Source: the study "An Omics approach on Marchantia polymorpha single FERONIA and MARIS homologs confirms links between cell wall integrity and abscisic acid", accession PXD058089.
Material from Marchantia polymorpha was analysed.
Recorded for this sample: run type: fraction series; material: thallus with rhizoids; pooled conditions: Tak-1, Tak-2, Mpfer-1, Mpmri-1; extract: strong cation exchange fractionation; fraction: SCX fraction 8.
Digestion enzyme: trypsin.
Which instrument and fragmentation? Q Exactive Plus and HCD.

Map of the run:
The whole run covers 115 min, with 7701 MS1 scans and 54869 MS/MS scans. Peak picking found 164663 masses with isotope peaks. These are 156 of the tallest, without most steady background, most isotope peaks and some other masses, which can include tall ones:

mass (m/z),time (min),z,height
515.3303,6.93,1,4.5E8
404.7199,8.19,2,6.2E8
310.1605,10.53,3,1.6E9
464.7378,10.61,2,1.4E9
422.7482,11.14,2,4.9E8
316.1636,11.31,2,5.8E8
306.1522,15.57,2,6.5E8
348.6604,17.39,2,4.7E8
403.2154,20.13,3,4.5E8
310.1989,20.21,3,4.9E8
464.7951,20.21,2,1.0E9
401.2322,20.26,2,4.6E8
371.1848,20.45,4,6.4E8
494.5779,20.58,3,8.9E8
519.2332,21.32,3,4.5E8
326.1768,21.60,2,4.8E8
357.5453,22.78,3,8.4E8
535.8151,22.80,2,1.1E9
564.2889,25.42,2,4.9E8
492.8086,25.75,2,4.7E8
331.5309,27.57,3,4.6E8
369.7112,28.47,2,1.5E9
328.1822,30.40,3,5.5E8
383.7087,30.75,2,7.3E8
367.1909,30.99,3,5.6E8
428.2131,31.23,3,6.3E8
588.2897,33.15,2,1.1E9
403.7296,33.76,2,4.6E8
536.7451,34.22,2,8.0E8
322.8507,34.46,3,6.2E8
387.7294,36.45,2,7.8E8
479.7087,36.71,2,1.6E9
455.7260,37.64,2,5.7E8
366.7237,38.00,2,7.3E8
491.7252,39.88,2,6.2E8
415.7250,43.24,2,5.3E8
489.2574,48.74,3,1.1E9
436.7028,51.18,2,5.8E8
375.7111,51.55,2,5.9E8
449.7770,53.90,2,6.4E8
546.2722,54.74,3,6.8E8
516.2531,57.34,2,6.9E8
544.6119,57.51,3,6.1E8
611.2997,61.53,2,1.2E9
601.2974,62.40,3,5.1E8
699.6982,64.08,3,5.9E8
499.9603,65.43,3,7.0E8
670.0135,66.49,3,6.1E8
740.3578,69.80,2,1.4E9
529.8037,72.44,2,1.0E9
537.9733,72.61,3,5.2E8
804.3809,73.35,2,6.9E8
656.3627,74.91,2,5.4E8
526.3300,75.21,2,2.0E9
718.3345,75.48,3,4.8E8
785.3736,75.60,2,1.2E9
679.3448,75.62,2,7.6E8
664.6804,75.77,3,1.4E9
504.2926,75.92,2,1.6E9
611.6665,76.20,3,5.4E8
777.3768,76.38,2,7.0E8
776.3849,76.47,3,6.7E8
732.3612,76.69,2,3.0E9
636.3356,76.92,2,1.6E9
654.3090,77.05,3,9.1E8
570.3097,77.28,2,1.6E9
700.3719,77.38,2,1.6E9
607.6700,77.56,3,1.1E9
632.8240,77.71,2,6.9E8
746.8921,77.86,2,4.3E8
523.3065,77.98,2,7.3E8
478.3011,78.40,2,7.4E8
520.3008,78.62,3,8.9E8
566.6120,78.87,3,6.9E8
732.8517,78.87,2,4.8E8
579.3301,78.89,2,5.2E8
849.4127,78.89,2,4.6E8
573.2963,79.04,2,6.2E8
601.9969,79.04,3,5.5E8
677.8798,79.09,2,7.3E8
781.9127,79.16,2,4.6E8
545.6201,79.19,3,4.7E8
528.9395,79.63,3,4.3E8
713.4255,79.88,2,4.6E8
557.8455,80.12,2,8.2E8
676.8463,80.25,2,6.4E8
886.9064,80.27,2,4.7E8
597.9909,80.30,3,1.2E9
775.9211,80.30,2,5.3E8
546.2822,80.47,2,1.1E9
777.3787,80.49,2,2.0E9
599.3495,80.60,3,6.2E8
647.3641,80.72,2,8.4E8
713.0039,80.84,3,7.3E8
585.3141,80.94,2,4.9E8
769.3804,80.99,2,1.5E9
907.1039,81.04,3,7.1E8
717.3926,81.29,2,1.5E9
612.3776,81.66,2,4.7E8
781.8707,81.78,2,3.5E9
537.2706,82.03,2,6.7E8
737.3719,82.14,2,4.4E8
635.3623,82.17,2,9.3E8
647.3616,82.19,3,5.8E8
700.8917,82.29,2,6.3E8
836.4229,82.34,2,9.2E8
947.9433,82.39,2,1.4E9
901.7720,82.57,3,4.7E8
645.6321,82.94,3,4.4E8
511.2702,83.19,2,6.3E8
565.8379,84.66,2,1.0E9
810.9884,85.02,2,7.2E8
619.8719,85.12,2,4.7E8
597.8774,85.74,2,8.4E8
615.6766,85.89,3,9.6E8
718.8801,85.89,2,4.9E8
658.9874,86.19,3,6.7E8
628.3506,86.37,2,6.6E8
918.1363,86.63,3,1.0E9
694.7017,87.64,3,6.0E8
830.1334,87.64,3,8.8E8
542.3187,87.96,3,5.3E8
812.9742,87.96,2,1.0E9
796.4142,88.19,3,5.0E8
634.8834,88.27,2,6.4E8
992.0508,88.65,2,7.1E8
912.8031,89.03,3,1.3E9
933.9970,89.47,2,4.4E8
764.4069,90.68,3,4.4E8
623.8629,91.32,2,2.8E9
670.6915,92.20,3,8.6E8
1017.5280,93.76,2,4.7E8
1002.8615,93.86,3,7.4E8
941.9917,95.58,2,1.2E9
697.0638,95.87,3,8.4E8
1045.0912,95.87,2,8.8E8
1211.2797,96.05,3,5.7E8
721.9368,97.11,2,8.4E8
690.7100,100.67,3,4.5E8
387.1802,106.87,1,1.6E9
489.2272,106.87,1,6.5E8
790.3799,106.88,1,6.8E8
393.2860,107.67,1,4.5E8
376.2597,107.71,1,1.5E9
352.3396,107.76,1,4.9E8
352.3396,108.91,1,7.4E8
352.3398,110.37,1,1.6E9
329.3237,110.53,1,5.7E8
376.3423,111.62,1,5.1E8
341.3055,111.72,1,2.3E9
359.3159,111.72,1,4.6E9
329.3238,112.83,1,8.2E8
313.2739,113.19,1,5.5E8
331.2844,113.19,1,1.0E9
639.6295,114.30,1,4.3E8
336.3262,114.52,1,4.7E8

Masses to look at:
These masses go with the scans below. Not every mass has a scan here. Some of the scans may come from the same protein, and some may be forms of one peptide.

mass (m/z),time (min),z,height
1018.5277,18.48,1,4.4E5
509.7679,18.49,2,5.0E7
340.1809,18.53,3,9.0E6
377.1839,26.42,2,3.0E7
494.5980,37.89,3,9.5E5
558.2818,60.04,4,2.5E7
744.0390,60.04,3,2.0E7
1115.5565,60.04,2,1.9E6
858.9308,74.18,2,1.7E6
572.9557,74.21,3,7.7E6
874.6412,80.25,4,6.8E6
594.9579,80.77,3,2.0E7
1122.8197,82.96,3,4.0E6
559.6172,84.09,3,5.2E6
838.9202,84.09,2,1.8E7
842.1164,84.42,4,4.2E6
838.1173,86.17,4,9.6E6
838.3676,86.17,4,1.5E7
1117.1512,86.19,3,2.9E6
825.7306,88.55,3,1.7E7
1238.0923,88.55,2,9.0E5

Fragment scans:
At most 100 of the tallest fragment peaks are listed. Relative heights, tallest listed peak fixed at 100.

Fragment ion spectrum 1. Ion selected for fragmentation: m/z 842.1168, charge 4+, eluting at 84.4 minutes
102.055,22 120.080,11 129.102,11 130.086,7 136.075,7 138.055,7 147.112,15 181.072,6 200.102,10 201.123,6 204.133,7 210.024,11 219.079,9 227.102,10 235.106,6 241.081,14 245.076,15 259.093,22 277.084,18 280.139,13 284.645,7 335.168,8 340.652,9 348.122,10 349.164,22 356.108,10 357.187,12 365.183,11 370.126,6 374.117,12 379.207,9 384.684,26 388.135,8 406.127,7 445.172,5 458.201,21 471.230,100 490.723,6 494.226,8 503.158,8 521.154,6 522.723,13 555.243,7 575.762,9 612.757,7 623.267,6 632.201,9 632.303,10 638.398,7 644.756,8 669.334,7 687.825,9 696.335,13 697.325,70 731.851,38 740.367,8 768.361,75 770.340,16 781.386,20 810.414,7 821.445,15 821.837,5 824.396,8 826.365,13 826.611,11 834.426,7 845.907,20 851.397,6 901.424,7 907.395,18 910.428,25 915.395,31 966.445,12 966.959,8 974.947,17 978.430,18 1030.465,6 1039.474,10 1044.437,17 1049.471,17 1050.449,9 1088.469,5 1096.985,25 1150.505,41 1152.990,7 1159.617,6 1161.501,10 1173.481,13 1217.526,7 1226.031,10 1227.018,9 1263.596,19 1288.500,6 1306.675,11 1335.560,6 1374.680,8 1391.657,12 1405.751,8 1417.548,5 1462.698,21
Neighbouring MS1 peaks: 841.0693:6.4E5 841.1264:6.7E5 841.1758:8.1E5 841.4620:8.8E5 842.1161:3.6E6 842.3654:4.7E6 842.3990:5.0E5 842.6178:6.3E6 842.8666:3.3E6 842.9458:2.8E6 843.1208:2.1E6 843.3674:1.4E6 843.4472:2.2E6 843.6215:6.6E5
Explained peaks:
- y1, 147.112
- y3, 365.183
- y4, 494.226
- y5, 623.267
- y6, 770.340
- y7, 907.395
- y8, 978.430
- y9, 1049.471
- y10(2+), 575.762
- y11, 1263.596
- y11(2+), 632.303
- y12, 1391.657
- y12(2+), 696.335
- y13, 1462.698
- y13(2+), 731.851
- y14(2+), 781.386
- y15(2+), 845.907
- y16(2+), 910.428
- y17(2+), 974.947
- y18(2+), 1039.474
- y19(2+), 1096.985
- y20(2+), 1161.501
- y21(2+), 1226.031
- b3, 357.187
- b4, 471.230
- b5(2+), 284.645
- b6, 697.325
- b6(2+), 349.164
- b7, 768.361
- b7(2+), 384.684
- b8, 915.395
- b8(2+), 458.201
- b9, 1044.437
- b9(2+), 522.723
- b10, 1173.481
- b11, 1288.500
- b11(2+), 644.756
- b12, 1417.548
- y1-H2O, 129.102
- y1-NH3, 130.086
- y12-NH3(2+), 687.825
- y16-H2O(2+), 901.424
- y18-H2O(2+), 1030.465
- y19-NH3(2+), 1088.469
- y20-NH3(2+), 1152.990
- b6-NH3(2+), 340.652
- b8-CH4SO, 851.397
- a6, 669.334
- a7, 740.367
- int. AQ, 200.102
- int. AM(ox), 219.079
- int. PE, 227.102
- int. EE-H2O, 241.081
- int. ED, 245.076
- int. EE, 259.093
- int. M(ox)E, 277.084
- int. AAH, 280.139
- int. EAM(ox), 348.122
- int. EED-H2O, 356.108
- int. EEE-H2O, 370.126
- int. EED, 374.117
- int. EEE, 388.135
- int. M(ox)EE, 406.127
- int. PEAM(ox), 445.172
- int. EEDE, 503.158
- int. M(ox)EED, 521.154
- imm. E, 102.055
- imm. F, 120.080
Peptide call: RAENPEAM(ox)EEDEEEEVAQITAAHFEESMK (confident)
Protein: Uncharacterized protein (AXG93_1200s1510, A0A176WJS4)

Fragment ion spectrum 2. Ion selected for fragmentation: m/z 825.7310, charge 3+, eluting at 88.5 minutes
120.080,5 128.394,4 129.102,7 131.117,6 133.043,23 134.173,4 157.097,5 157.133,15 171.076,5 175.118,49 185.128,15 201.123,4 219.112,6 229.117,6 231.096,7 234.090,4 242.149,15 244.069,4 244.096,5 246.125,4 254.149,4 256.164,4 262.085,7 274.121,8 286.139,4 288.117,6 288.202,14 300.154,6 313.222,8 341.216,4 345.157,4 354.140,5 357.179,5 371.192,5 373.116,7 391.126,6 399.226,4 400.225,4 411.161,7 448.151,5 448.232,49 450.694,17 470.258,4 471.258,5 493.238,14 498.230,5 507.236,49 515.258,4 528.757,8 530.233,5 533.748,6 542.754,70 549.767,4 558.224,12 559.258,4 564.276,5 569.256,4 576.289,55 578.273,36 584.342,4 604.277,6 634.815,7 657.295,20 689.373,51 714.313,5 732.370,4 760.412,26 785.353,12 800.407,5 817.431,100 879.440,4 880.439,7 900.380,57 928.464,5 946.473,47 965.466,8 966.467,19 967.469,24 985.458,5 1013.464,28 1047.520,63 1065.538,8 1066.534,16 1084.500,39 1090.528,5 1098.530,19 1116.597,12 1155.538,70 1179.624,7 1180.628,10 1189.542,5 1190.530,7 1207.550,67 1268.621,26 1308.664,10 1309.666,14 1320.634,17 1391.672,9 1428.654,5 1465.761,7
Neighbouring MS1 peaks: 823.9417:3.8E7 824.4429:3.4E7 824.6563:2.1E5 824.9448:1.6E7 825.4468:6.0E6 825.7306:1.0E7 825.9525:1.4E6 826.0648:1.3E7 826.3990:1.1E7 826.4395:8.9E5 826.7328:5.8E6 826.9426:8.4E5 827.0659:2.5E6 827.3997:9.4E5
Explained peaks:
- y1, 175.118
- y2, 288.202
- y3, 448.232
- y4, 576.289
- y5, 689.373
- y6, 760.412
- y7, 817.431
- y8, 946.473
- y9, 1047.520
- y10, 1207.550
- y10(2+), 604.277
- y11, 1320.634
- y12, 1391.672
- b3, 354.140
- b4, 411.161
- b5, 558.224
- b6, 657.295
- b7, 714.313
- b8, 785.353
- b9, 900.380
- b9(2+), 450.694
- b10, 1013.464
- b10(2+), 507.236
- b11, 1084.500
- b11(2+), 542.754
- b12, 1155.538
- b12(2+), 578.273
- b13, 1268.621
- b13(2+), 634.815
- b14, 1428.654
- y4-NH3, 559.258
- y7-NH3, 800.407
- y8-H2O, 928.464
- y9-H2O(2+), 515.258
- y10-H2O, 1189.542
- y10-NH3, 1190.530
- b10-H2O(2+), 498.230
- b11-H2O(2+), 533.748
- a5, 530.233
- int. VG-CO, 129.102
- int. VG, 157.097
- int. LA-CO, 157.133
- int. LA, 185.128
- int. DL-CO, 201.123
- int. DL, 229.117
- int. TE, 231.096
- int. C(cam)T-CO, 234.090
- int. LQ, 242.149
- int. LC(cam)-CO, 246.125
- int. LAA, 256.164
- int. C(cam)T, 262.085
- int. LC(cam), 274.121
- int. TEG, 288.117
- int. ADL, 300.154
- int. ALC(cam), 345.157
- int. ADLA, 371.192
- int. C(cam)TE-H2O, 373.116
- int. C(cam)TE, 391.126
- int. C(cam)TEG, 448.151
- imm. F, 120.080
- imm. C(cam), 133.043
Peptide call: DTHGFVGADLAALC(cam)TEGALQC(cam)IR (confident)
Protein: Uncharacterized protein (AXG93_1200s1510, A0A176WJS4)

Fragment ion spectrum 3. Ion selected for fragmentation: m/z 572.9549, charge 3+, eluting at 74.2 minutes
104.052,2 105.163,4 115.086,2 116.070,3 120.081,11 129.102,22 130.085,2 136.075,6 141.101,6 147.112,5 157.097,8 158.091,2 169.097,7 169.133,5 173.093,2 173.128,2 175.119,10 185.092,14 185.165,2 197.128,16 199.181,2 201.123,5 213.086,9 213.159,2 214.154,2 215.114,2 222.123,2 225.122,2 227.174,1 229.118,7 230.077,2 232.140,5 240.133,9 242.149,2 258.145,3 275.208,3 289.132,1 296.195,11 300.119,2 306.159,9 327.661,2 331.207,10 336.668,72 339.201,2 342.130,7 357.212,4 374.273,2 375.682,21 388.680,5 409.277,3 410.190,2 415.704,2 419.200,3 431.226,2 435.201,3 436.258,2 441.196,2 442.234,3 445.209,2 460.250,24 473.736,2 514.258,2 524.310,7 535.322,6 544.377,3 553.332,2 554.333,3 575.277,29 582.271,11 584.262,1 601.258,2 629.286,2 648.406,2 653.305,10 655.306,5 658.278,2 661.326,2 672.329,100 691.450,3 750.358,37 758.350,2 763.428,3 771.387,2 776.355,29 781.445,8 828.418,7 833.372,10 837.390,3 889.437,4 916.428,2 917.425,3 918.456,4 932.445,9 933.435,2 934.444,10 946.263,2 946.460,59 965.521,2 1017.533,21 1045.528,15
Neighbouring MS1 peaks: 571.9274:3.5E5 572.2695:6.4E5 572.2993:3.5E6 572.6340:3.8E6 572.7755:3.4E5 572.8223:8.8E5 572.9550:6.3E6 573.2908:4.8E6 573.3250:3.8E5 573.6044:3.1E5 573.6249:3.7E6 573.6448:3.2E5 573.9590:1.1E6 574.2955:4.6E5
Explained peaks:
- y1, 175.119
- y2, 232.140
- y3, 331.207
- y4, 460.250
- y5, 575.277
- y6, 672.329
- y6(2+), 336.668
- y8, 828.418
- b3, 419.200
- b5, 661.326
- b6, 776.355
- b6(2+), 388.680
- b7, 889.437
- b8, 946.460
- b8(2+), 473.736
- b9, 1045.528
- y1-NH3, 158.091
- y2-NH3, 215.114
- y6-NH3, 655.306
- y6-H2O(2+), 327.661
- b6-H2O, 758.350
- b9-H2O(2+), 514.258
- a9, 1017.533
- int. GV-CO, 129.102
- int. GV, 157.097
- int. VP-CO, 169.133
- int. PD-CO, 185.092
- int. VP, 197.128
- int. ID-CO, 201.123
- int. PD, 213.086
- int. ID, 229.118
- int. PDE, 342.130
- int. VPDE, 441.196
- imm. F, 120.081
Peptide call: FDREIDIGVPDEVGR (confident)
Protein: Uncharacterized protein (AXG93_1200s1510, A0A176WJS4)
Likely interfering peptide: EKPVVIDPSPAFEMR (3+, m/z 572.30): b2 258.145, y2 306.159, y3 435.201, b5 553.332, y4 582.271, y5 653.305, y6 750.358, b7 781.445, y7 837.390, y8 934.444, b9 965.521

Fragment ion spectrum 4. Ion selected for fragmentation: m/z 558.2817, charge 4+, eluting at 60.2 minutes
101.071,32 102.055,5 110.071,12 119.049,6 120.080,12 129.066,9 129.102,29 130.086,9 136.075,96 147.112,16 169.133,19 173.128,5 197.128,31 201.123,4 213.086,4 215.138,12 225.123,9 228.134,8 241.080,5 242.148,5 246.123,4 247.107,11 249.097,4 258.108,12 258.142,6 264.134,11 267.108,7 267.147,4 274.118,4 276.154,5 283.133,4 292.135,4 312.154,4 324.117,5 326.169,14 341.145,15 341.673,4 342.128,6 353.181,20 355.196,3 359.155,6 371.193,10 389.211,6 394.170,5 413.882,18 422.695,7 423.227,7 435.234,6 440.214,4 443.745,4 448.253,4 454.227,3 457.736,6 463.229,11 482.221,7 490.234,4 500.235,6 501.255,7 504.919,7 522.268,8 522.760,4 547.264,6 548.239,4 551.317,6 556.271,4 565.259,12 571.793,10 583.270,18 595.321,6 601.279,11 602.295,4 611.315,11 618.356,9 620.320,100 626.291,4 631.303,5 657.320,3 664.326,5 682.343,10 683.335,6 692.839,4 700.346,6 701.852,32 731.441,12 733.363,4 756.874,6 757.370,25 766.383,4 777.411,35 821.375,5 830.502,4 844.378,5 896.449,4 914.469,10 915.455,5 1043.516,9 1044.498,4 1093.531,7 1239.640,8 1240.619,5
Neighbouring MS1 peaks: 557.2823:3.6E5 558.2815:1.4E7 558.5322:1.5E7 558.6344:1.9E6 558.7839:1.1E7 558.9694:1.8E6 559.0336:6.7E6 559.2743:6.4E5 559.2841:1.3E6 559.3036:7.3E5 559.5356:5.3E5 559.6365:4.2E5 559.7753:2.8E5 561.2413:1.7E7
Explained peaks:
- y1, 147.112
- y2, 276.154
- y3, 423.227
- y4, 551.317
- y6, 777.411
- y6(2+), 389.211
- y7, 914.469
- y7(2+), 457.736
- y8, 1043.516
- y8(2+), 522.268
- y9(2+), 571.793
- y10, 1239.640
- y10(2+), 620.320
- y10(3+), 413.882
- y11(2+), 701.852
- b3, 371.193
- b4, 500.235
- b5, 601.279
- b6, 700.346
- y1-H2O, 129.102
- y1-NH3, 130.086
- y2-H2O, 258.142
- y7-H2O, 896.449
- y10-H2O(2+), 611.315
- y11-H2O(2+), 692.839
- y12-H2O(2+), 756.874
- y12-NH3(2+), 757.370
- b2-H2O, 225.123
- b3-H2O, 353.181
- b4-H2O, 482.221
- b5-H2O, 583.270
- b6-H2O, 682.343
- a1, 102.055
- a2, 215.138
- int. PV-CO, 169.133
- int. TV-CO, 173.128
- int. PV, 197.128
- int. TV, 201.123
- int. VQ, 228.134
- int. LQ, 242.148
- int. EH-H2O, 249.097
- int. QE, 258.108
- int. EH, 267.108
- int. PVE, 326.169
- int. QET-H2O, 341.145
- int. PEK, 355.196
- int. QET, 359.155
- int. PVEH, 463.229
- int. PEKFE, 631.303
- imm. Q, 101.071
- imm. H, 110.071
- imm. F, 120.080
- imm. Y, 136.075
Peptide call: ELQETVQYPVEHPEKFEK (confident)
Protein: Uncharacterized protein (AXG93_1200s1510, A0A176WJS4)

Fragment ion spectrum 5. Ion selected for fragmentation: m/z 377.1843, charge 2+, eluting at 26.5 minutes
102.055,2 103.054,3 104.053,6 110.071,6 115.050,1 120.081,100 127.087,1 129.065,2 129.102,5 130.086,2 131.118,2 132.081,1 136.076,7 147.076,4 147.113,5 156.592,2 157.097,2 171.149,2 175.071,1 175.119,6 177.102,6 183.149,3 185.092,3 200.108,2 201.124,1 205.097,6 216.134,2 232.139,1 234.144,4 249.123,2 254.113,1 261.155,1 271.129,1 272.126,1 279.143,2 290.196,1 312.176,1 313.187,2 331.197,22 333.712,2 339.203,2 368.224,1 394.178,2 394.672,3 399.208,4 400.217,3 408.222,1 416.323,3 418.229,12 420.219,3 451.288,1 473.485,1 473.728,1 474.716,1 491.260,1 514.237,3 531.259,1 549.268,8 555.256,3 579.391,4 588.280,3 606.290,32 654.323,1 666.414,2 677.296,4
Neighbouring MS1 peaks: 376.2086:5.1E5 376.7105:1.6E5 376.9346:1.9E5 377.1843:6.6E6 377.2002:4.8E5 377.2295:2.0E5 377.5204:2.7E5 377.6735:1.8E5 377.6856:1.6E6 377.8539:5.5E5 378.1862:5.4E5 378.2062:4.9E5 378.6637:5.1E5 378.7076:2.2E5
Explained peaks:
- y1, 147.113
- y2, 234.144
- y3, 331.197
- y4, 418.229
- y5, 549.268
- y6, 606.290
- b2, 205.097
- y1-H2O, 129.102
- y1-NH3, 130.086
- y2-H2O, 216.134
- y3-H2O, 313.187
- y4-H2O, 400.217
- y5-H2O, 531.259
- y6-H2O, 588.280
- a2, 177.102
- int. SP-CO, 157.097
- int. SP, 185.092
- int. SPS-H2O, 254.113
- int. SPS, 272.126
- imm. M, 104.053
- imm. F, 120.081
Peptide call: FGMSPSK (confident)
Protein: Uncharacterized protein (AXG93_1200s1510, A0A176WJS4)

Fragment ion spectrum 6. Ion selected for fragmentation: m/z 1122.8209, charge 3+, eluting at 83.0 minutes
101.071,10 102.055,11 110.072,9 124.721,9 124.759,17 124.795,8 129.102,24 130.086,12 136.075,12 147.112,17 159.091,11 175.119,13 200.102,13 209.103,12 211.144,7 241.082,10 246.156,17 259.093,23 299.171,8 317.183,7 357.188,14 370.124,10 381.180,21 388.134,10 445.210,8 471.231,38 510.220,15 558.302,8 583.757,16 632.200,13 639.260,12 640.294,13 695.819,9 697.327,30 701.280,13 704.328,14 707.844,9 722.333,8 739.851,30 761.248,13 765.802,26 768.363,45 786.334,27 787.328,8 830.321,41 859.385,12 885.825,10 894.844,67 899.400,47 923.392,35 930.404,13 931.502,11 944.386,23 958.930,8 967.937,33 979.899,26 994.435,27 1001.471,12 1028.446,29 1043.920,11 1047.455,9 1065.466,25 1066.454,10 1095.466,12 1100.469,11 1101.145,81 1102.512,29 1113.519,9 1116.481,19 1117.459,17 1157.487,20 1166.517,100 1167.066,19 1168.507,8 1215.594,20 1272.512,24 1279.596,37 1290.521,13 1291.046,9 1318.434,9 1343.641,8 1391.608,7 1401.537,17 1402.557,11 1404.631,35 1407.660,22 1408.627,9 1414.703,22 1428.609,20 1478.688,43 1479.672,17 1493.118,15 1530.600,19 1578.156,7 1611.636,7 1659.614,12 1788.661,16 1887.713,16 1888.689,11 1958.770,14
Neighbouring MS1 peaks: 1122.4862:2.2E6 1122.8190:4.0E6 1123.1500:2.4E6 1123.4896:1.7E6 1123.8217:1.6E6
Explained peaks:
- y1, 147.112
- y3, 381.180
- y4, 510.220
- y5, 639.260
- y6, 786.334
- y7, 923.392
- y8, 994.435
- y9, 1065.466
- y10, 1166.517
- y10(2+), 583.757
- y11, 1279.596
- y11(2+), 640.294
- y12, 1407.660
- y12(2+), 704.328
- y13, 1478.688
- y13(2+), 739.851
- y18(2+), 1047.455
- b3, 357.188
- b4, 471.231
- b6, 697.327
- b7, 768.363
- b8, 899.400
- b9, 1028.446
- b10, 1157.487
- b11, 1272.512
- b12, 1401.537
- b12(2+), 701.280
- b13, 1530.600
- b13(2+), 765.802
- b14, 1659.614
- b14(2+), 830.321
- b15, 1788.661
- b15(2+), 894.844
- b16(2+), 944.386
- b17, 1958.770
- b17(2+), 979.899
- b18(2+), 1043.920
- b19(2+), 1100.469
- b25(2+), 1428.609
- b26(2+), 1493.118
- y1-H2O, 129.102
- y1-NH3, 130.086
- y3-CH4SO, 317.183
- y6-CH4SO, 722.333
- y9-CH4SO, 1001.471
- y10-CH4SO, 1102.512
- y11-CH4SO, 1215.594
- y12-NH3(2+), 695.819
- y22-H2O(2+), 1290.521
- y22-NH3(2+), 1291.046
- b15-H2O(2+), 885.825
- parent-CH4SO(3+), 1101.145
- parent-H2O(3+), 1116.481
- int. AQ, 200.102
- int. AH, 209.103
- int. EE-H2O, 241.082
- int. EE, 259.093
- int. VAQ, 299.171
- int. EEE-H2O, 370.124
- int. EEE, 388.134
- imm. Q, 101.071
- imm. E, 102.055
- imm. H, 110.072
Peptide call: RAENPEAMEEDEEEEVAQITAAHFEESM(ox)K via the M+1 peak (confident)
Protein: Uncharacterized protein (AXG93_1200s1510, A0A176WJS4)

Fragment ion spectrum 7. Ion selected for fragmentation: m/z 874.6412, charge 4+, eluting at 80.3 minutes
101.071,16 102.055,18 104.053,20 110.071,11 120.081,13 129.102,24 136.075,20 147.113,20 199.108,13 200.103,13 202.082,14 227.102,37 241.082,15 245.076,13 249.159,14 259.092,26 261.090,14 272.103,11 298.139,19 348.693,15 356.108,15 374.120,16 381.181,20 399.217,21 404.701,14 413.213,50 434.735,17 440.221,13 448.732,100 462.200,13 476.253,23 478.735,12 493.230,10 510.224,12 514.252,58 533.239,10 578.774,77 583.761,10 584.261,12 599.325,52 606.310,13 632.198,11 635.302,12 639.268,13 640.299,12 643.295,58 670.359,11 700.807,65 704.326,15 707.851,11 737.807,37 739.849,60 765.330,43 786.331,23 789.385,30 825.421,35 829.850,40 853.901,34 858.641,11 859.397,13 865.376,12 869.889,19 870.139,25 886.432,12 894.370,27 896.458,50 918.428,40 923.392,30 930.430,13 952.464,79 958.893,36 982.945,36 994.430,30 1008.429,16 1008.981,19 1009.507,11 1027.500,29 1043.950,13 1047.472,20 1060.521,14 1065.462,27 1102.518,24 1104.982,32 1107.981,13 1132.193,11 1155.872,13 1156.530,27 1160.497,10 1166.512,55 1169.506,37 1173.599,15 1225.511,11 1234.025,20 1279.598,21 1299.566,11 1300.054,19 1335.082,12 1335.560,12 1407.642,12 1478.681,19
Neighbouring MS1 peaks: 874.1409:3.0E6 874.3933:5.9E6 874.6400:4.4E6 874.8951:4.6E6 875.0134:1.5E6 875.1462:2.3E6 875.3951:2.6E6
Explained peaks:
- y1, 147.113
- y3, 381.181
- y4, 510.224
- y5, 639.268
- y6, 786.331
- y7, 923.392
- y7(2+), 462.200
- y8, 994.430
- y9, 1065.462
- y9(2+), 533.239
- y10, 1166.512
- y10(2+), 583.761
- y11, 1279.598
- y11(2+), 640.299
- y12, 1407.642
- y12(2+), 704.326
- y13, 1478.681
- y13(2+), 739.849
- y14(2+), 789.385
- y15(2+), 853.901
- y16(2+), 918.428
- y17(2+), 982.945
- y18(2+), 1047.472
- y19(2+), 1104.982
- y20(2+), 1169.506
- y21(2+), 1234.025
- b5, 599.325
- b6(2+), 348.693
- b7, 825.421
- b7(2+), 413.213
- b8, 896.458
- b8(2+), 448.732
- b9, 1027.500
- b9(2+), 514.252
- b10, 1156.530
- b10(2+), 578.774
- b11(2+), 643.295
- b12(2+), 700.807
- b13(2+), 765.330
- b14(2+), 829.850
- b15(2+), 894.370
- b16(2+), 958.893
- b17(2+), 1008.429
- b18(2+), 1043.950
- b19(2+), 1107.981
- y1-H2O, 129.102
- y7-CH4SO, 859.397
- y8-CH4SO, 930.430
- y10-CH4SO, 1102.518
- y13-CH4SO(2+), 707.851
- y16-CH4SO(2+), 886.432
- y20-H2O(2+), 1160.497
- y21-NH3(2+), 1225.511
- b7-NH3(2+), 404.701
- b8-NH3(2+), 440.221
- parent-NH3(4+), 869.889
- int. PE-CO, 199.108
- int. AQ, 200.103
- int. PE, 227.102
- int. EE-H2O, 241.082
- int. ED, 245.076
- int. EE, 259.092
- int. ME, 261.090
- int. PEA, 298.139
- int. EED-H2O, 356.108
- int. EED, 374.120
- imm. Q, 101.071
- imm. E, 102.055
- imm. M, 104.053
- imm. H, 110.071
- imm. F, 120.081
- y10(2+) isotope, 584.261
- parent-NH3(4+) isotope, 870.139
Peptide call: KRAENPEAMEEDEEEEVAQITAAHFEESM(ox)K via the M+2 peak (confident)
Protein: Uncharacterized protein (AXG93_1200s1510, A0A176WJS4)

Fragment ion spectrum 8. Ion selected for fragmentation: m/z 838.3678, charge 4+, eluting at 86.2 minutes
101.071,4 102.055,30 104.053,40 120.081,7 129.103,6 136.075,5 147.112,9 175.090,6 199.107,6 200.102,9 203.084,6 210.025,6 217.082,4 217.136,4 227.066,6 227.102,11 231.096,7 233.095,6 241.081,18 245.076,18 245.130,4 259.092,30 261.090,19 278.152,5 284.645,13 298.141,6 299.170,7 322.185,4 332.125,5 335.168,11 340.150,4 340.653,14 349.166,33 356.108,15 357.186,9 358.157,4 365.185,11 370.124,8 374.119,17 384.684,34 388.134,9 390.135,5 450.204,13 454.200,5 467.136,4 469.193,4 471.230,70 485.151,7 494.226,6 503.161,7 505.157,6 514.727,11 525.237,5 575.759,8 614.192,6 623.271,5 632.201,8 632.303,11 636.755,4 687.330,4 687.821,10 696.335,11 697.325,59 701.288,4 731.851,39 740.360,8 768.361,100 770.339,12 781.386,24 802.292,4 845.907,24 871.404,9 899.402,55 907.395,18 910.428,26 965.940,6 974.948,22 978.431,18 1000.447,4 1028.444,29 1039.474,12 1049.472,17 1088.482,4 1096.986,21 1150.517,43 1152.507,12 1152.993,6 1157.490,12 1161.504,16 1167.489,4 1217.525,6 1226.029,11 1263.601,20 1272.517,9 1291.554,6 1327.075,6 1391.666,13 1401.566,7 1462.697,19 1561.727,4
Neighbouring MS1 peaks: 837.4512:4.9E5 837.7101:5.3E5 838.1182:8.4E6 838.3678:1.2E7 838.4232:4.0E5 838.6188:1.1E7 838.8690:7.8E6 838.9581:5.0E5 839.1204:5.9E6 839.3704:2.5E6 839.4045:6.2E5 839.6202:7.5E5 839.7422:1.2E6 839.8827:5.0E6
Explained peaks:
- y1, 147.112
- y2, 278.152
- y3, 365.185
- y4, 494.226
- y5, 623.271
- y6, 770.339
- y7, 907.395
- y7(2+), 454.200
- y8, 978.431
- y9, 1049.472
- y9(2+), 525.237
- y10, 1150.517
- y10(2+), 575.759
- y11, 1263.601
- y11(2+), 632.303
- y12, 1391.666
- y12(2+), 696.335
- y13, 1462.697
- y13(2+), 731.851
- y14(2+), 781.386
- y15(2+), 845.907
- y16(2+), 910.428
- y17(2+), 974.948
- y18(2+), 1039.474
- y19(2+), 1096.986
- y20(2+), 1161.504
- y21(2+), 1226.029
- y22(2+), 1291.554
- y23(2+), 1327.075
- b3, 357.186
- b4, 471.230
- b5(2+), 284.645
- b6, 697.325
- b6(2+), 349.166
- b7, 768.361
- b7(2+), 384.684
- b8, 899.402
- b8(2+), 450.204
- b9, 1028.444
- b9(2+), 514.727
- b10, 1157.490
- b11, 1272.517
- b11(2+), 636.755
- b12, 1401.566
- b12(2+), 701.288
- y1-H2O, 129.103
- y12-H2O(2+), 687.330
- y12-NH3(2+), 687.821
- y17-H2O(2+), 965.940
- y19-NH3(2+), 1088.482
- y20-H2O(2+), 1152.507
- y20-NH3(2+), 1152.993
- y21-NH3(2+), 1217.525
- b6-NH3(2+), 340.653
- a8, 871.404
- a9, 1000.447
- int. AM-CO, 175.090
- int. PE-CO, 199.107
- int. AQ, 200.102
- int. AM, 203.084
- int. ES, 217.082
- int. ED-H2O, 227.066
- int. PE, 227.102
- int. EE-CO, 231.096
- int. ME-CO, 233.095
- int. EE-H2O, 241.081
- int. ED, 245.076
- int. EE, 259.092
- int. ME, 261.090
- int. PEA, 298.141
- int. VAQ, 299.170
- int. EAM, 332.125
- int. EEV-H2O, 340.150
- int. EED-H2O, 356.108
- int. EEV, 358.157
- int. EEE-H2O, 370.124
- int. EED, 374.119
- int. EEE, 388.134
- int. MEE, 390.135
- int. EEDE, 503.161
- int. MEED, 505.157
- imm. Q, 101.071
- imm. E, 102.055
- imm. M, 104.053
- imm. F, 120.081
Peptide call: RAENPEAMEEDEEEEVAQITAAHFEESMK via the M+1 peak (confident)
Protein: Uncharacterized protein (AXG93_1200s1510, A0A176WJS4)

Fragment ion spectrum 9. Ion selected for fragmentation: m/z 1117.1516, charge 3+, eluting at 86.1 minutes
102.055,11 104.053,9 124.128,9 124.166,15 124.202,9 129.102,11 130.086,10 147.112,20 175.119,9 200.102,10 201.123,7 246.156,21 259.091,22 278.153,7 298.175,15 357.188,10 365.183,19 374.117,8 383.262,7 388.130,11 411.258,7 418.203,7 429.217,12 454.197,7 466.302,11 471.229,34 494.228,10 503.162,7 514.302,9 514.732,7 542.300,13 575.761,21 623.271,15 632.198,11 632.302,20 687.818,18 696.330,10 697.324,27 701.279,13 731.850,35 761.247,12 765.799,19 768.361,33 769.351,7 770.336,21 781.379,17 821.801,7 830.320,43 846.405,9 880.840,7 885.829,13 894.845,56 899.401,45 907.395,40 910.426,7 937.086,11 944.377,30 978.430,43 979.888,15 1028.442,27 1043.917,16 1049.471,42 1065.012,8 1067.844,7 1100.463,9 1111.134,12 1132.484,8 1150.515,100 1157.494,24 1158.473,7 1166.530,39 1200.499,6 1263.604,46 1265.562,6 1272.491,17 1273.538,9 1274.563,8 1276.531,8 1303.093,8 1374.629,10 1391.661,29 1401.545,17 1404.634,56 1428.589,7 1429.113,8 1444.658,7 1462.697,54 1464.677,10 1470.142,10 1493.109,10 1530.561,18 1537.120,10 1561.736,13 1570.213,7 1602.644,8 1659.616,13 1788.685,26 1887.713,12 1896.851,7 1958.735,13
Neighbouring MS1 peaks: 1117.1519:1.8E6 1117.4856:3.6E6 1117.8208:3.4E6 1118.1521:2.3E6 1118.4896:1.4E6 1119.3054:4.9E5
Relative to scan 1, the neutral mass is about 16.01 Da lighter. The peaks in common include scan 1's y11, y11(2+), y12, y12(2+), y13, y13(2+), y14(2+) and y16(2+). Moved by the same mass, divided by the ion's charge: that scan's b8 to 899.401, b9 to 1028.442, b9(2+) to 514.732, b10 to 1157.494, b11 to 1272.491.
Explained peaks:
- y1, 147.112
- y2, 278.153
- y3, 365.183
- y4, 494.228
- y5, 623.271
- y6, 770.336
- y7, 907.395
- y7(2+), 454.197
- y8, 978.430
- y9, 1049.471
- y10, 1150.515
- y10(2+), 575.761
- y11, 1263.604
- y11(2+), 632.302
- y12, 1391.661
- y12(2+), 696.330
- y13, 1462.697
- y13(2+), 731.850
- y14(2+), 781.379
- y16(2+), 910.426
- b3, 357.188
- b4, 471.229
- b6, 697.324
- b7, 768.361
- b8, 899.401
- b9, 1028.442
- b9(2+), 514.732
- b10, 1157.494
- b11, 1272.491
- b12, 1401.545
- b12(2+), 701.279
- b13(2+), 765.799
- b14, 1659.616
- b14(2+), 830.320
- b15, 1788.685
- b15(2+), 894.845
- b16(2+), 944.377
- b17(2+), 979.888
- b18(2+), 1043.917
- b19(2+), 1100.463
- b25(2+), 1428.589
- b26(2+), 1493.109
- y1-H2O, 129.102
- y1-NH3, 130.086
- y12-NH3, 1374.629
- y12-NH3(2+), 687.818
- b14-NH3(2+), 821.801
- b15-H2O(2+), 885.829
- parent-H2O(3+), 1111.134
- int. AQ, 200.102
- int. EE, 259.091
- int. EED, 374.117
- int. EEE, 388.130
- int. EEDE, 503.162
- imm. E, 102.055
- imm. M, 104.053
Peptide call: RAENPEAMEEDEEEEVAQITAAHFEESMK (confident)
Protein: Uncharacterized protein (AXG93_1200s1510, A0A176WJS4)

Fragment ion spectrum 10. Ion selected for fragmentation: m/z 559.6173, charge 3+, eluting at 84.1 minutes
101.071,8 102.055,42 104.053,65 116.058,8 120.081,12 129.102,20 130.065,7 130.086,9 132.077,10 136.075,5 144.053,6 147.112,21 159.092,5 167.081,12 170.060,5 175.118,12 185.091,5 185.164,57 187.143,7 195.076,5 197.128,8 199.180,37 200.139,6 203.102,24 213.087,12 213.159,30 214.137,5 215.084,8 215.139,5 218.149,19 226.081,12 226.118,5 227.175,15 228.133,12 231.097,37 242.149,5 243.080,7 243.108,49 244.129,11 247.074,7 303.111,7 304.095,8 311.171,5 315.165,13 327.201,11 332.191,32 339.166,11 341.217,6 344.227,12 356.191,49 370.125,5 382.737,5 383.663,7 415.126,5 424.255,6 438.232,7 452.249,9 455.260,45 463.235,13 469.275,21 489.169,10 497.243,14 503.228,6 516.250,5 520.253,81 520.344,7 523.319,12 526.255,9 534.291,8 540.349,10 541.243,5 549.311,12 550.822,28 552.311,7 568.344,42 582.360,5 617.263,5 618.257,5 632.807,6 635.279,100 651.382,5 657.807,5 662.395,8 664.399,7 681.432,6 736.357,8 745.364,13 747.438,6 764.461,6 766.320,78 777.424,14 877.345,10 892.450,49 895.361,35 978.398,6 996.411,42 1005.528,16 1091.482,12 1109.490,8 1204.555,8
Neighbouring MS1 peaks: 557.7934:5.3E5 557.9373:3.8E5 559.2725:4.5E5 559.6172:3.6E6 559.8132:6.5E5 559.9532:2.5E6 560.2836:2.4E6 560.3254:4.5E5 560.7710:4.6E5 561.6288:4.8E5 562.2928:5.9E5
Explained peaks:
- y1, 147.112
- y2, 218.149
- y3, 332.191
- y4, 463.235
- y5, 520.253
- y6, 635.279
- y7, 766.320
- y7(2+), 383.663
- y8, 895.361
- y9, 996.411
- y10, 1109.490
- b2, 213.159
- b3, 327.201
- b4, 455.260
- b5, 568.344
- b6, 681.432
- y1-H2O, 129.102
- y1-NH3, 130.086
- y2-H2O, 200.139
- y3-NH3, 315.165
- y5-NH3, 503.228
- y6-H2O, 617.263
- y6-NH3, 618.257
- y8-H2O, 877.345
- y9-H2O, 978.398
- y10-H2O, 1091.482
- b4-NH3, 438.232
- b6-NH3, 664.399
- b7-H2O, 764.461
- a2, 185.164
- a5, 540.349
- int. LT-CO, 187.143
- int. LT-H2O, 197.128
- int. LL-CO, 199.180
- int. TE-CO, 203.102
- int. TE-H2O, 213.087
- int. LT, 215.139
- int. LL, 227.175
- int. LN, 228.133
- int. TE, 231.097
- int. QL, 242.149
- int. NQ, 243.108
- int. MD, 247.074
- int. GMN, 303.111
- int. MDG, 304.095
- int. LNQ, 356.191
- int. LNQL, 469.275
- imm. Q, 101.071
- imm. E, 102.055
- imm. M, 104.053
Peptide call: VLNQLLTEMDGMNAK (confident)
Protein: Uncharacterized protein (AXG93_1200s1510, A0A176WJS4)

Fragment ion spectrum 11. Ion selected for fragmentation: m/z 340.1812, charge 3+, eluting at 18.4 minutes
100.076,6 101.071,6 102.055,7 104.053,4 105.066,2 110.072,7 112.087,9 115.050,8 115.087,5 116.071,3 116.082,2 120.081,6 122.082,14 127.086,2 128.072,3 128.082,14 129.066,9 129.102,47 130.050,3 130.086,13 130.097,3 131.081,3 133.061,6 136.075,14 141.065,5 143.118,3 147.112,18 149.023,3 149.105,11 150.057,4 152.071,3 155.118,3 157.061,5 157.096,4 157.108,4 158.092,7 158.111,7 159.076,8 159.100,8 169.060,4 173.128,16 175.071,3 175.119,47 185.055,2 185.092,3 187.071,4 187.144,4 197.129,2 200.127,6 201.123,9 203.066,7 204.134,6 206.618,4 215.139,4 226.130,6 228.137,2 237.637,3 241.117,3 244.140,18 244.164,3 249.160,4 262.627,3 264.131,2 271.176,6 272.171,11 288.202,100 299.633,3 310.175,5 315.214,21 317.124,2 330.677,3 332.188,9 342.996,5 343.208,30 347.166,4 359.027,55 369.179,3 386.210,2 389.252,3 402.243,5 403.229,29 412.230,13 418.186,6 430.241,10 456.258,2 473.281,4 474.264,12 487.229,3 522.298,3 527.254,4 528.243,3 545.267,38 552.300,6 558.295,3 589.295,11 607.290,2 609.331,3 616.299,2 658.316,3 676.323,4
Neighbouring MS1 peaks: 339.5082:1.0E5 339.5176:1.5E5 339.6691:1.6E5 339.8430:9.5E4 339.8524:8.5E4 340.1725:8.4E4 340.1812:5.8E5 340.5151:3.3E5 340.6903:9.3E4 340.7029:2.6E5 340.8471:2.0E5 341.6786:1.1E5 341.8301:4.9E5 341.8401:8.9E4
Explained peaks:
- y1, 175.119
- y2, 288.202
- y3, 403.229
- y4, 474.264
- y4(2+), 237.637
- y5, 589.295
- y6, 676.323
- b2, 244.140
- b3, 343.208
- b4, 430.241
- b5, 545.267
- b6, 616.299
- y1-H2O, 157.108
- y1-NH3, 158.092
- y2-NH3, 271.176
- y4-H2O, 456.258
- y6-H2O, 658.316
- b2-H2O, 226.130
- b4-H2O, 412.230
- b4-H2O(2+), 206.618
- b5-H2O, 527.254
- b5-NH3, 528.243
- b5-H2O(2+), 264.131
- a3, 315.214
- a4, 402.243
- int. DA-CO, 159.076
- int. SD-CO, 175.071
- int. SD-H2O, 185.055
- int. DA, 187.071
- int. SD, 203.066
- imm. R-NH3, 112.087
Peptide call: RSVSDADIR (confident)
Protein: Uncharacterized protein (AXG93_1200s1510, A0A176WJS4)

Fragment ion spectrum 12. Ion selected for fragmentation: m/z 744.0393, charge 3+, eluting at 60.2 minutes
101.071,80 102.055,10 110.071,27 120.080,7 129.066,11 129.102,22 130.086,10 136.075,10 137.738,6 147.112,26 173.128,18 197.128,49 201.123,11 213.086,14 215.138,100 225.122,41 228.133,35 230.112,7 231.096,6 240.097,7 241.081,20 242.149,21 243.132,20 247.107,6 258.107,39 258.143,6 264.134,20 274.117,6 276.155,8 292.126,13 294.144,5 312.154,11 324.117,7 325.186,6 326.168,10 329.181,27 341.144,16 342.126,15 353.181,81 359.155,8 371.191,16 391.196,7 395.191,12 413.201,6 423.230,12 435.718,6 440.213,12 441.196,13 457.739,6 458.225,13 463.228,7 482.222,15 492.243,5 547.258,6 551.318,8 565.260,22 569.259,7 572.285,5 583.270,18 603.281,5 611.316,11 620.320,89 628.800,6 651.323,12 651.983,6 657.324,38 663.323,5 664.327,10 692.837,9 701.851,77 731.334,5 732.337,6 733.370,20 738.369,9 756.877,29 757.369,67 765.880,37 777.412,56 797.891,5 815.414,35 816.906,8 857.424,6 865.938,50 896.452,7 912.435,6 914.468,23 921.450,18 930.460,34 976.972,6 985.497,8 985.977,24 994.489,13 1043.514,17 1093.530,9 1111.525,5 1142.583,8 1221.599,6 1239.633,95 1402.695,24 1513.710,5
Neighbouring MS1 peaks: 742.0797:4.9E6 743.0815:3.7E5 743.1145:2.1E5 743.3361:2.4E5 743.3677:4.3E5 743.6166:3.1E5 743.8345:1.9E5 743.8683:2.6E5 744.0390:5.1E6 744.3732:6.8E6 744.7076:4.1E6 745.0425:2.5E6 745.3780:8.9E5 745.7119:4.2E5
Same neutral mass as scan 4, in a different charge state and at about the same time. Shared peaks include that scan's y4, y6, y7, y7(2+), y8, y10, y10(2+) and y11(2+).
Explained peaks:
- y1, 147.112
- y2, 276.155
- y4, 551.318
- y6, 777.412
- y7, 914.468
- y7(2+), 457.739
- y8, 1043.514
- y9, 1142.583
- y10, 1239.633
- y10(2+), 620.320
- y11, 1402.695
- y11(2+), 701.851
- y12(2+), 765.880
- y13(2+), 815.414
- y14(2+), 865.938
- y15(2+), 930.460
- y16(2+), 994.489
- y16(3+), 663.323
- b2, 243.132
- b3, 371.191
- y1-H2O, 129.102
- y1-NH3, 130.086
- y2-H2O, 258.143
- y7-H2O, 896.452
- y10-H2O(2+), 611.316
- y12-H2O(2+), 756.877
- y12-NH3(2+), 757.369
- y14-NH3(2+), 857.424
- y15-H2O(2+), 921.450
- y16-NH3(2+), 985.977
- b2-H2O, 225.122
- b3-H2O, 353.181
- b4-H2O, 482.222
- b5-H2O, 583.270
- a1, 102.055
- a2, 215.138
- int. TV-CO, 173.128
- int. PV, 197.128
- int. TV, 201.123
- int. ET-H2O, 213.086
- int. VQ, 228.133
- int. QE-CO, 230.112
- int. ET, 231.096
- int. QE-H2O, 240.097
- int. LQ, 242.149
- int. QE, 258.107
- int. QY-CO, 264.134
- int. QY, 292.126
- int. PVE, 326.168
- int. TVQ, 329.181
- int. QET-H2O, 341.144
- int. QET, 359.155
- int. VQY, 391.196
- int. QETV, 458.225
- int. PVEH, 463.228
- int. TVQY, 492.243
- imm. Q, 101.071
- imm. H, 110.071
- imm. F, 120.080
- imm. Y, 136.075
Peptide call: ELQETVQYPVEHPEKFEK (confident)
Protein: Uncharacterized protein (AXG93_1200s1510, A0A176WJS4)

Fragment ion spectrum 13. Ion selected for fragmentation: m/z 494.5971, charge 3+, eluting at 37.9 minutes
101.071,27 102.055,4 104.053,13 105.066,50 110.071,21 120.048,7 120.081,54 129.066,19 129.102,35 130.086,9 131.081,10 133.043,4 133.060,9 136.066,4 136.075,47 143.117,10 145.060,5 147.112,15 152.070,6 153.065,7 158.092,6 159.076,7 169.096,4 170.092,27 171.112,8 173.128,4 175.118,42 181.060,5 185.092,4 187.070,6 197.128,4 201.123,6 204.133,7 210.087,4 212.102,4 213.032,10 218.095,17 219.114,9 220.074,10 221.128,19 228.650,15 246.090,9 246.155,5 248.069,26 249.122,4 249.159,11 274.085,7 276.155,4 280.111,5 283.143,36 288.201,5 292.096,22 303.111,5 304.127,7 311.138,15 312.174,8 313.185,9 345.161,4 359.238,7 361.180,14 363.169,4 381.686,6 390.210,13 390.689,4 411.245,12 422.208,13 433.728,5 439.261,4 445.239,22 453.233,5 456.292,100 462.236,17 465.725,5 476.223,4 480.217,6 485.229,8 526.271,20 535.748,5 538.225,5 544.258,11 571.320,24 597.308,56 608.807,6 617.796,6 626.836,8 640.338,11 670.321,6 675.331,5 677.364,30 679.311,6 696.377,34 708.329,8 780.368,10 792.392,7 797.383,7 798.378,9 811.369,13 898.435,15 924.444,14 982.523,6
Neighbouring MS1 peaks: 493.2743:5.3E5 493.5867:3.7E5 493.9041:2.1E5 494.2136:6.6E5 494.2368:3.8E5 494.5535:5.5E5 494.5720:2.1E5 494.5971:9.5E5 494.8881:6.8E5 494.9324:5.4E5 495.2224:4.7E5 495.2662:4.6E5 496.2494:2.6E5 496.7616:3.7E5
Explained peaks:
- y1, 175.118
- y2, 288.201
- y3, 359.238
- y4, 456.292
- y4(2+), 228.650
- y5, 571.320
- y9, 982.523
- y11(2+), 626.836
- y12(2+), 677.364
- b2, 129.066
- b6, 597.308
- b8, 798.378
- y1-NH3, 158.092
- y4-NH3, 439.261
- b3-H2O, 212.102
- b8-H2O, 780.368
- b8-H2O(2+), 390.689
- a2, 101.071
Peptide call: GATNRPNSIDPALR (confident)
Protein: Uncharacterized protein (AXG93_1200s1510, A0A176WJS4)

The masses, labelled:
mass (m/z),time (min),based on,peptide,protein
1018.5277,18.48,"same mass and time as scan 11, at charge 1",RSVSDADIR,Uncharacterized protein (A0A176WJS4)
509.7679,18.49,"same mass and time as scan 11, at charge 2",RSVSDADIR,Uncharacterized protein (A0A176WJS4)
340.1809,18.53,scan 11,RSVSDADIR,Uncharacterized protein (A0A176WJS4)
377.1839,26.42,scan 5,FGMSPSK,Uncharacterized protein (A0A176WJS4)
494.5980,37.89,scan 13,GATNRPNSIDPALR,Uncharacterized protein (A0A176WJS4)
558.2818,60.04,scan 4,ELQETVQYPVEHPEKFEK,Uncharacterized protein (A0A176WJS4)
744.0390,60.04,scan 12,ELQETVQYPVEHPEKFEK,Uncharacterized protein (A0A176WJS4)
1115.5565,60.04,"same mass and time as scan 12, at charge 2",ELQETVQYPVEHPEKFEK,Uncharacterized protein (A0A176WJS4)
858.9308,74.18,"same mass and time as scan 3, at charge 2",FDREIDIGVPDEVGR,Uncharacterized protein (A0A176WJS4)
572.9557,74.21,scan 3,FDREIDIGVPDEVGR,Uncharacterized protein (A0A176WJS4)
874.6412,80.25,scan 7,KRAENPEAMEEDEEEEVAQITAAHFEESM(ox)K via the M+2 peak,Uncharacterized protein (A0A176WJS4)
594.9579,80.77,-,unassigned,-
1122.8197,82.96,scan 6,RAENPEAMEEDEEEEVAQITAAHFEESM(ox)K via the M+1 peak,Uncharacterized protein (A0A176WJS4)
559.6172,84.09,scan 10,VLNQLLTEMDGMNAK,Uncharacterized protein (A0A176WJS4)
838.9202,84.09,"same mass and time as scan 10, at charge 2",VLNQLLTEMDGMNAK,Uncharacterized protein (A0A176WJS4)
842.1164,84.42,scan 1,RAENPEAM(ox)EEDEEEEVAQITAAHFEESMK,Uncharacterized protein (A0A176WJS4)
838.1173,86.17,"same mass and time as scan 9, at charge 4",RAENPEAMEEDEEEEVAQITAAHFEESMK,Uncharacterized protein (A0A176WJS4)
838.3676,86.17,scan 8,RAENPEAMEEDEEEEVAQITAAHFEESMK via the M+1 peak,Uncharacterized protein (A0A176WJS4)
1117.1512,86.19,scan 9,RAENPEAMEEDEEEEVAQITAAHFEESMK,Uncharacterized protein (A0A176WJS4)
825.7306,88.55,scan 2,DTHGFVGADLAALC(cam)TEGALQC(cam)IR,Uncharacterized protein (A0A176WJS4)
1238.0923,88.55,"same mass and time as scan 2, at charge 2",DTHGFVGADLAALC(cam)TEGALQC(cam)IR,Uncharacterized protein (A0A176WJS4)

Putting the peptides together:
- Scans 1, 2, 3, 4, 5, 6, 7, 8, 9, 10, 11, 12 and 13: 9 peptides of Uncharacterized protein (AXG93_1200s1510, A0A176WJS4). These scans cover residues 357-370, 375-389, 414-436, 500-524, 612-626, 724-753 and 757-765 of its 817 residues.